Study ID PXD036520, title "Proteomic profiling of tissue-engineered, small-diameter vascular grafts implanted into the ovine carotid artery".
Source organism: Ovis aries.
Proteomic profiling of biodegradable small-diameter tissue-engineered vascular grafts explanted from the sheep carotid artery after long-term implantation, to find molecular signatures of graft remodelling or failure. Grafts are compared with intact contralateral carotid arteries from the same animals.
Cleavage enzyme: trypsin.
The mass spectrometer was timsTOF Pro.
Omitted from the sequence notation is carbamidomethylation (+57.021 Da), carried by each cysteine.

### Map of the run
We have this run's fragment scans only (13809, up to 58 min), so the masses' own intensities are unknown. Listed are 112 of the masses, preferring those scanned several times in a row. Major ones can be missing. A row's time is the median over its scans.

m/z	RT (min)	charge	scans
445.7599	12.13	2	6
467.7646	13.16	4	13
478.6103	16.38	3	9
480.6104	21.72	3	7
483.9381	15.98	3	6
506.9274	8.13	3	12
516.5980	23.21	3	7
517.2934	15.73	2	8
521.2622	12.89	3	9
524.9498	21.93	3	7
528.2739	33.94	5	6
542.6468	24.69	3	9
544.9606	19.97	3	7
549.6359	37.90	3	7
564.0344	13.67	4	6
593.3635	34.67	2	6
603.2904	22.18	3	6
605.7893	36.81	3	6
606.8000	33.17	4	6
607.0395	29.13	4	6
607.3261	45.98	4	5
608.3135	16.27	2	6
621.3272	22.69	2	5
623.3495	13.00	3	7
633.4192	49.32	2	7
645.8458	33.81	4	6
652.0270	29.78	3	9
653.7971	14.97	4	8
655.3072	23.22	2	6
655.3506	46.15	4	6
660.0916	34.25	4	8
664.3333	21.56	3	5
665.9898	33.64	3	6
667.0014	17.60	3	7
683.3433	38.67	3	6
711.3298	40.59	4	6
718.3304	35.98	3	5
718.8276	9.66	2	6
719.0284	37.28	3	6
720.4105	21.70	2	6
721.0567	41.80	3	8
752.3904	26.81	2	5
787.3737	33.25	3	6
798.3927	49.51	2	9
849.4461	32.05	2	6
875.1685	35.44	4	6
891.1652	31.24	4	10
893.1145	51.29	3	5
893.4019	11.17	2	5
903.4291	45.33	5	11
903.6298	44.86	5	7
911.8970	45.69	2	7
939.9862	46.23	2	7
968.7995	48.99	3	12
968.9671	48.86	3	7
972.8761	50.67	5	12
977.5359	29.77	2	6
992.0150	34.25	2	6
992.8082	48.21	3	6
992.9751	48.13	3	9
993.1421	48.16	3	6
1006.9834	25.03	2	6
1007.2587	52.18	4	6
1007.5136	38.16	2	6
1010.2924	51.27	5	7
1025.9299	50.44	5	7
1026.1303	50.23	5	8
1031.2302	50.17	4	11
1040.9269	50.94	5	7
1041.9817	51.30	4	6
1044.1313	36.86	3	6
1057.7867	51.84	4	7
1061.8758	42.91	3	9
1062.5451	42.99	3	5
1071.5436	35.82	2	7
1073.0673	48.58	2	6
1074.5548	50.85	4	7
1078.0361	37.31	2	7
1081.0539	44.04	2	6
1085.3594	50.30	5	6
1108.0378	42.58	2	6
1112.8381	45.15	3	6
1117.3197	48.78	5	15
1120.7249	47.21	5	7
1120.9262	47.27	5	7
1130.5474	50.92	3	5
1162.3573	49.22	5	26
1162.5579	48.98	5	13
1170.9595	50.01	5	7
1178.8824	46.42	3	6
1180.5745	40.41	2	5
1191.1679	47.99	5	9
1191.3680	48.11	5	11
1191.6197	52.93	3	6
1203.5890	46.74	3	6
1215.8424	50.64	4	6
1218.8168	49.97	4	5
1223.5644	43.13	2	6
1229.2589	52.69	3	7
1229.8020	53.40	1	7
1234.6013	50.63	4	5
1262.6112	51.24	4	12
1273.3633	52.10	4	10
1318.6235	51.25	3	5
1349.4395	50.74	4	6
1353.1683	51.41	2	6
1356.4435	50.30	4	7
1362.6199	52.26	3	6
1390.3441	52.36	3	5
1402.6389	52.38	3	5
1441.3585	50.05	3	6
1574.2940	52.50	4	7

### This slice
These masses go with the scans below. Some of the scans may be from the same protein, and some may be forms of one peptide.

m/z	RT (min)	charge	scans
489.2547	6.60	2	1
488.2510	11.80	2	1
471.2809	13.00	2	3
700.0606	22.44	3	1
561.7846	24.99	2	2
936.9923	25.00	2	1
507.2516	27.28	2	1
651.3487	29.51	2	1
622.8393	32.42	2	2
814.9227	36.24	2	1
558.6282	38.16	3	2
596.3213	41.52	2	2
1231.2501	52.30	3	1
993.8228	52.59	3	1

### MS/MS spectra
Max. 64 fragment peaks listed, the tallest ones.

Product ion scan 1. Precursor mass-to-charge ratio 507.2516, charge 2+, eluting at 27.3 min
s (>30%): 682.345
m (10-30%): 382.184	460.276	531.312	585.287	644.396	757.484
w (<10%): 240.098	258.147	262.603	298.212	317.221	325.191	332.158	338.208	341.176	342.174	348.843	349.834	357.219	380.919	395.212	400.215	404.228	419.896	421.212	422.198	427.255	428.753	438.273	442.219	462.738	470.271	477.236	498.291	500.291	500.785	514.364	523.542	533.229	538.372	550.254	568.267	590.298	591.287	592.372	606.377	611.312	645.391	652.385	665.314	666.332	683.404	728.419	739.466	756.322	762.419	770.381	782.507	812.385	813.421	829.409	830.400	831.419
What each peak is: 332.158 is b3+ | 382.184 is y3-NH3+ | 442.219 is y7-NH3++ | 568.267 is y4-NH3+ | 585.287 is y4+ | 665.314 is y5-NH3+ | 682.345 is y5+ | 812.385 is y6-NH3+ | 829.409 is y6+
Rank 1: [Acetyl]-AAFPWHSR 0.90
Likely also present: EQILAALEK, charge 2, m/z 507.80; its peaks: 460.276 is y4+ | 531.312 is y5+ | 644.396 is y6+ | 757.484 is y7+

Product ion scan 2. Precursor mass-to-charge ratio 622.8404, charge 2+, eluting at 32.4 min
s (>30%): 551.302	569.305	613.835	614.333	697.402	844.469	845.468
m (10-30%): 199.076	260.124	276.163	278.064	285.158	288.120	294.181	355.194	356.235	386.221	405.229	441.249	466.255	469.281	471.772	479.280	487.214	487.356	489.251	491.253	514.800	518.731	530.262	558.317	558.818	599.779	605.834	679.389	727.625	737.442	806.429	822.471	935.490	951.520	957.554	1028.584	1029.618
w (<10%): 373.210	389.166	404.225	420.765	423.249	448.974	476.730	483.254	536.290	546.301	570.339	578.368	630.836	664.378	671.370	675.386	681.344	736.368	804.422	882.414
What each peak is: 260.124 is a3+ | 288.120 is b3+ | 294.181 is y2+ | 441.249 is y3+ | 479.280 is y7++ | 514.800 is y8++ | 530.262 is b5-H2O+ | 558.317 is y9++ | 558.818 is y9++ M+1 | 569.305 is y4+ | 613.835 is precursor-H2O++ | 614.333 is precursor-H2O++ M+1 | 697.402 is y5+ | 804.422 is b7+ | 844.469 is y6+ | 957.554 is y7+ | 1028.584 is y8+
Rank 1: ESAIFKQFFK 0.99

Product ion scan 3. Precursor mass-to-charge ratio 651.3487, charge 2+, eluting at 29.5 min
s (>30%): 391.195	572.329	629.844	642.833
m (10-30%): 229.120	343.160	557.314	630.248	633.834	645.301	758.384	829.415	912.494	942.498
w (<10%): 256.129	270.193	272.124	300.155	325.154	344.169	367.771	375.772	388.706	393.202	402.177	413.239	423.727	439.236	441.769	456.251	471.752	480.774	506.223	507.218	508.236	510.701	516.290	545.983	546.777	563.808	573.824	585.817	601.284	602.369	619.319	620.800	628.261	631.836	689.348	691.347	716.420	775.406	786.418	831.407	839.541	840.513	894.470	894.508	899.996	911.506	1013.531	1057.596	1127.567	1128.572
What each peak is: 270.193 is internal IR | 272.124 is b2+ | 325.154 is b3-H2O+ | 343.160 is b3+ | 391.195 is y3+ | 423.727 is y7++ | 456.251 is b4+ | 471.752 is y8-NH3++ | 506.223 is y4+ | 563.808 is y10-NH3++ | 572.329 is y10++ | 642.833 is precursor-NH3++ | 645.301 is y5-NH3+ | 758.384 is y6-NH3+ | 775.406 is y6+ | 829.415 is y7-NH3+ | 894.470 is b8-NH3+ | 911.506 is b8+ | 942.498 is y8-NH3+ | 1013.531 is y9-NH3+ | 1127.567 is b10+
Rank 1: [Carbamyl]-DLALAIRDSER 0.80

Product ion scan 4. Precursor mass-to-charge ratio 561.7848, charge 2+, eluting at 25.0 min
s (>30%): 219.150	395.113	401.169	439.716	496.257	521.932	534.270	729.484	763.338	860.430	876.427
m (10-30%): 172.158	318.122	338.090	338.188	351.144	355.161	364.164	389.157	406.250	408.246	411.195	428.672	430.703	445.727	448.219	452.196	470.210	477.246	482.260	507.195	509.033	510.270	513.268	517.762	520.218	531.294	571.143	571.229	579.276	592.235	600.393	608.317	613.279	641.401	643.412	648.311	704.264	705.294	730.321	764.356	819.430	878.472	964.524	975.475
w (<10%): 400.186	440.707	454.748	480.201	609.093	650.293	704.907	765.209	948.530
What each peak is: 219.150 is a2+ | 364.164 is y3+ | 477.246 is y4+ | 534.270 is y5+ | 648.311 is y6+ | 763.338 is y7+ | 876.427 is y8+ | 975.475 is y9+
Rank 1: FVLDNGLCGK 0.99

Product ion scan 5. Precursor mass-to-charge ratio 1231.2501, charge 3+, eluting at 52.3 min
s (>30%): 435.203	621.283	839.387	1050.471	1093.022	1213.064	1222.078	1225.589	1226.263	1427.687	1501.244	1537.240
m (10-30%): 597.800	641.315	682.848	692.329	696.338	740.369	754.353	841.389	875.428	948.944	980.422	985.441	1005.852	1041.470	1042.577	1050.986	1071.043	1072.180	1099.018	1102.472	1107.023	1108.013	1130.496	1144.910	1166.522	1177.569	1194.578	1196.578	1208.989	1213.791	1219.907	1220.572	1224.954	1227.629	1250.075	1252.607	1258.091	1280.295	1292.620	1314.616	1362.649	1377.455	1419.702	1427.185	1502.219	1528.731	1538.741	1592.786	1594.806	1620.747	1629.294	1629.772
What each peak is: 435.203 is y4+ | 597.800 is y10++ | 621.283 is y5+ | 682.848 is y12++ | 692.329 is y6+ | 740.369 is y13++ | 754.353 is b13++ | 839.387 is y7+ | 985.441 is b17-NH3++ | 1041.470 is b18-H2O++ | 1050.471 is b18++ | 1093.022 is y19++ | 1107.023 is b19++ | 1177.569 is y10-NH3+ | 1194.578 is y10+ | 1225.589 is precursor-NH3+++ | 1292.620 is b11+ | 1427.185 is b25++ | 1427.687 is b25++ M+1 | 1592.786 is y14+ | 1620.747 is b28-NH3++ | 1629.294 is b28++
Rank 1: ATERVLSWDSFNTGDCFILDLGQNIFAWCGAK 0.90

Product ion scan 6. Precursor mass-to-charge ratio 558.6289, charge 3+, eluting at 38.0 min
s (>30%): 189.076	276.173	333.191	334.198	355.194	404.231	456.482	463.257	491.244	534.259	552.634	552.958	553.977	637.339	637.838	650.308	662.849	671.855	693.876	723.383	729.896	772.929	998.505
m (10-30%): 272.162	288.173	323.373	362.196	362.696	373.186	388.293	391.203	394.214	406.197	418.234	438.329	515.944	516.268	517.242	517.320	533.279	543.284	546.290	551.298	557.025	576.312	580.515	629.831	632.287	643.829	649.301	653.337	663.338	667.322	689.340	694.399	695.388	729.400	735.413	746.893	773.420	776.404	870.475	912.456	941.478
Relative to scan 2, this peptide measures about 429.20 Da heavier. Moved by the same mass, divided by the ion's charge: that scan's y2+ to 723.383 (y5+ here), y4+ to 998.505 (y7+ here), y7++ to 693.876 (y10++ here), y8++ to 729.400 (y11++ here).
What each peak is: 272.162 is internal SAI | 333.191 is y2+ | 362.196 is y5++ | 404.231 is internal FKQ | 491.244 is y7-NH3++ | 551.298 is internal FKQF | 552.958 is precursor-NH3+++ | 576.312 is y4+ | 637.339 is y9++ | 637.838 is y9++ M+1 | 693.876 is y10++ | 723.383 is y5+ | 729.400 is y11++ | 998.505 is y7+
Rank 1: ESAIFKQFFKDWK 0.99

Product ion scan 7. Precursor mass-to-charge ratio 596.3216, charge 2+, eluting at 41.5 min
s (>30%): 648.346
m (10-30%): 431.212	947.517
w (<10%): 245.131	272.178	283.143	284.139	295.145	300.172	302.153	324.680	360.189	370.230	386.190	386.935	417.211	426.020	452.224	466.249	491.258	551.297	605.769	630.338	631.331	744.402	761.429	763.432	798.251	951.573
What each peak is: 245.131 is b2+ | 272.178 is internal WI-CO | 300.172 is internal WI | 324.680 is y6++ | 360.189 is internal PVY | 417.211 is internal PVYG | 431.212 is b3+ | 452.224 is y4+ | 551.297 is y5+ | 631.331 is y6-NH3+ | 648.346 is y6+ | 744.402 is y7-NH3+ | 761.429 is y7+ | 947.517 is y8+
Rank 1: LMWIPVYGGR 0.99

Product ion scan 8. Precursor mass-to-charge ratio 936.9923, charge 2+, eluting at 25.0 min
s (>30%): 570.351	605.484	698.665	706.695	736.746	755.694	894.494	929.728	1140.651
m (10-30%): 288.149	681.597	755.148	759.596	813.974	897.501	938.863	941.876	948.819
What each peak is: 288.149 is b2+ | 894.494 is y8-NH3+ | 1140.651 is y10+
Rank 1: MRYAPNTQVEILPQGR 0.60

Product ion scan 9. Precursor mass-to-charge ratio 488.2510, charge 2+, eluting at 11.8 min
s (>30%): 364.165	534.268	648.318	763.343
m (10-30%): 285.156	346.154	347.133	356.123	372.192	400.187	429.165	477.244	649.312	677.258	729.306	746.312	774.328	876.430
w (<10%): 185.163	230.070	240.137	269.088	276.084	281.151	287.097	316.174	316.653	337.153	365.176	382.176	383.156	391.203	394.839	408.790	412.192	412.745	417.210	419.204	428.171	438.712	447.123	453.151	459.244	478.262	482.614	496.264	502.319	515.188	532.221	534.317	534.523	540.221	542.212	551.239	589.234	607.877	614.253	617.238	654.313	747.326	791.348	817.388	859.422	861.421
Relative to scan 4, this peptide measures about 147.07 Da lighter. The peaks in common include that scan's y3+, y4+, y5+, y6+, y7+ and y8+.
What each peak is: 185.163 is a2+ | 285.156 is internal NGL | 287.097 is internal DNG | 346.154 is y3-H2O+ | 347.133 is y3-NH3+ | 364.165 is y3+ | 382.176 is y7++ | 400.187 is internal LDNG | 438.712 is y8++ | 477.244 is y4+ | 534.268 is y5+ | 648.318 is y6+ | 746.312 is y7-NH3+ | 763.343 is y7+ | 876.430 is y8+
Rank 1: VLDNGLCGK 0.99

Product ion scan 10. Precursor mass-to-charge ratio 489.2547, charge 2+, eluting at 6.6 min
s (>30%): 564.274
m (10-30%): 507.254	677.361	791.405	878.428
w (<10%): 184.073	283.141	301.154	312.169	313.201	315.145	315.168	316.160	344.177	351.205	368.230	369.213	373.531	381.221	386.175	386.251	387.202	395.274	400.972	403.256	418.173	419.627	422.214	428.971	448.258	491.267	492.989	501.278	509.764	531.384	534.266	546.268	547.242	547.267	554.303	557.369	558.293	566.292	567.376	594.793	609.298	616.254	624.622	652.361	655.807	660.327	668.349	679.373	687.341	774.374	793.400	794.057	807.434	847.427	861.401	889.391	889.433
What each peak is: 283.141 is b3-H2O+ | 301.154 is b3+ | 315.168 is internal SNI | 316.160 is y3-NH3+ | 387.202 is y8-H2O++ | 507.254 is y5+ | 546.268 is y6-H2O+ | 547.242 is y6-NH3+ | 558.293 is b6+ | 564.274 is y6+ | 660.327 is y7-NH3+ | 677.361 is y7+ | 774.374 is y8-NH3+ | 791.405 is y8+ | 861.401 is y9-NH3+ | 878.428 is y9+
Rank 1: VSNIGSSSAR 0.99

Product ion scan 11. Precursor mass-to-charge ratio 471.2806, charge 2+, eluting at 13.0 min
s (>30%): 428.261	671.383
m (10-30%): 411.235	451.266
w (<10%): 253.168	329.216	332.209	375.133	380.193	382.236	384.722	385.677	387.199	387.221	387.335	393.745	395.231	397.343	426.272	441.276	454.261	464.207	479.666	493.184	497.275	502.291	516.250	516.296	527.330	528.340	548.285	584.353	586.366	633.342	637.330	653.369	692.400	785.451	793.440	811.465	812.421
What each peak is: nothing assigned
Rank 1: unidentified

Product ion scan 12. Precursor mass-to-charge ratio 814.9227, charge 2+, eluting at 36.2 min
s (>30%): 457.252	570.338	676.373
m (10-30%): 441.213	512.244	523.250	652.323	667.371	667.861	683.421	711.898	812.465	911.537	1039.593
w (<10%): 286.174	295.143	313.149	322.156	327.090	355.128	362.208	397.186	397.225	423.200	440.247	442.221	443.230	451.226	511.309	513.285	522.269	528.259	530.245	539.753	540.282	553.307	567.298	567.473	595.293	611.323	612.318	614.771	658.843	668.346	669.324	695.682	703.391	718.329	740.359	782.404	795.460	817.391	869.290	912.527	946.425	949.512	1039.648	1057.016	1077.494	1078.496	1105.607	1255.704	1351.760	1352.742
What each peak is: 295.143 is internal PNT-H2O | 313.149 is internal PNT | 441.213 is internal PNTQ | 443.230 is internal NTQV | 457.252 is y4+ | 540.282 is internal PNTQV | 553.307 is y5-NH3+ | 570.338 is y5+ | 667.371 is y12-H2O++ | 667.861 is y12-NH3++ | 669.324 is internal PNTQVE | 676.373 is y12++ | 683.421 is y6+ | 711.898 is y13++ | 718.329 is b6+ | 812.465 is y7+ | 817.391 is b7+ | 911.537 is y8+ | 946.425 is b8+ | 1039.593 is y9+ | 1351.760 is y12+
Rank 1: [Carbamyl]-YAPNTQVEILPQGR 0.85

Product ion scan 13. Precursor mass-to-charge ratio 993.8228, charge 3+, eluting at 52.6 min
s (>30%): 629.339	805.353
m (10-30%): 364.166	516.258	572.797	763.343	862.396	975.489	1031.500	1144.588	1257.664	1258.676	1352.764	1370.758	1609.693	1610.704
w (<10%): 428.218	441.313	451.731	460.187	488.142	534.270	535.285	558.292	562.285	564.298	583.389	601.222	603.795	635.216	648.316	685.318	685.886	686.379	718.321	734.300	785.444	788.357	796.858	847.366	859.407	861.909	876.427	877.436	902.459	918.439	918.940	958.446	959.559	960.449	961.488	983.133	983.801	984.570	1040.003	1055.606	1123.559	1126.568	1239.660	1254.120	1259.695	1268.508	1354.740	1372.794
Relative to scan 4, the neutral mass is about 1856.89 Da heavier. Recurring here: scan 4's y3+, y5+, y6+, y7+, y8+ and y9+.
What each peak is: 364.166 is y3+ | 488.142 is internal PDDC | 534.270 is y5+ | 558.292 is internal PFALE | 635.216 is internal PDDCF | 648.316 is y6+ | 763.343 is y7+ | 805.353 is y14++ | 859.407 is y8-NH3+ | 861.909 is y15++ | 876.427 is y8+ | 902.459 is b9+ | 918.439 is y16++ | 975.489 is y9+ | 1031.500 is b10+ | 1126.568 is b11-H2O+ | 1144.588 is b11+ | 1239.660 is b12-H2O+ | 1257.664 is b12+ | 1352.764 is b13-H2O+ | 1370.758 is b13+ | 1609.693 is y14+
Rank 1: LADSSPFALELLIPDDCFVLDNGLCGK 0.90

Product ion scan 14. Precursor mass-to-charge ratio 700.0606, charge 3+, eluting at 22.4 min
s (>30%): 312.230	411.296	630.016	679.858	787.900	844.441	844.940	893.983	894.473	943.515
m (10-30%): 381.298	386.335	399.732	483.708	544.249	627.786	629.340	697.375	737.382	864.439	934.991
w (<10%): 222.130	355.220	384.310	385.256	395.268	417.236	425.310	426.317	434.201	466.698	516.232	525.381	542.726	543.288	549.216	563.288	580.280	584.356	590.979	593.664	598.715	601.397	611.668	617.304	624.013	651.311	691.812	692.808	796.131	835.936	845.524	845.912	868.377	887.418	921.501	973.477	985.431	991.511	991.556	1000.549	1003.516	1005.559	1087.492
What each peak is: 312.230 is b3+ | 399.732 is y7-NH3++ | 411.296 is b4+ | 584.356 is y5-NH3+ | 629.340 is y17+++ | 679.858 is y12++ | 737.382 is y13++ | 787.900 is y14++ | 835.936 is y15-NH3++ | 844.441 is y15++ | 844.940 is y15++ M+1 | 893.983 is y16++ | 934.991 is y17-NH3++ | 943.515 is y17++ | 991.556 is y18-NH3++
Rank 1: VIVVITDGRSQDDVNKIAR 0.90

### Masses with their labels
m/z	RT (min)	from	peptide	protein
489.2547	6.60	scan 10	VSNIGSSSAR	COL14A1
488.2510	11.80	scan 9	VLDNGLCGK	CAPG
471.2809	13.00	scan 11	unknown	-
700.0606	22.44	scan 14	VIVVITDGRSQDDVNKIAR	COL14A1
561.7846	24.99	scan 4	FVLDNGLCGK	CAPG
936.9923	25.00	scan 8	MRYAPNTQVEILPQGR (uncertain)	CAPG, if the peptide is right
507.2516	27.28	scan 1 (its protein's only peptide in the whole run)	[Acetyl]-AAFPWHSR	VPS35L (rests on one peptide)
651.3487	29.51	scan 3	[Carbamyl]-DLALAIRDSER (uncertain)	CAPG, if the peptide is right
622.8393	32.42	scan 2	ESAIFKQFFK	CAPG
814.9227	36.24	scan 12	[Carbamyl]-YAPNTQVEILPQGR	CAPG
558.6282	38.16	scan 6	ESAIFKQFFKDWK	CAPG
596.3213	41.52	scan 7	LMWIPVYGGR	COL14A1
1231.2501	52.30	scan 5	ATERVLSWDSFNTGDCFILDLGQNIFAWCGAK	CAPG
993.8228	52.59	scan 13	LADSSPFALELLIPDDCFVLDNGLCGK	CAPG

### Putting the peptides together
- Scans 2, 4, 5, 6, 9, 12 and 13: 7 peptides of Capping actin protein, gelsolin like (CAPG, A0AC11ECV7). These scans cover residues 196-227, 312-338 and 368-394 of its 394 residues. Scans 3 and 8 may belong here too.
- Scans 7, 10 and 14: 3 peptides of Collagen type XIV alpha 1 chain (COL14A1, A0AC11D2D4). These scans cover residues 551-560, 664-673 and 1146-1164 of its 1887 residues.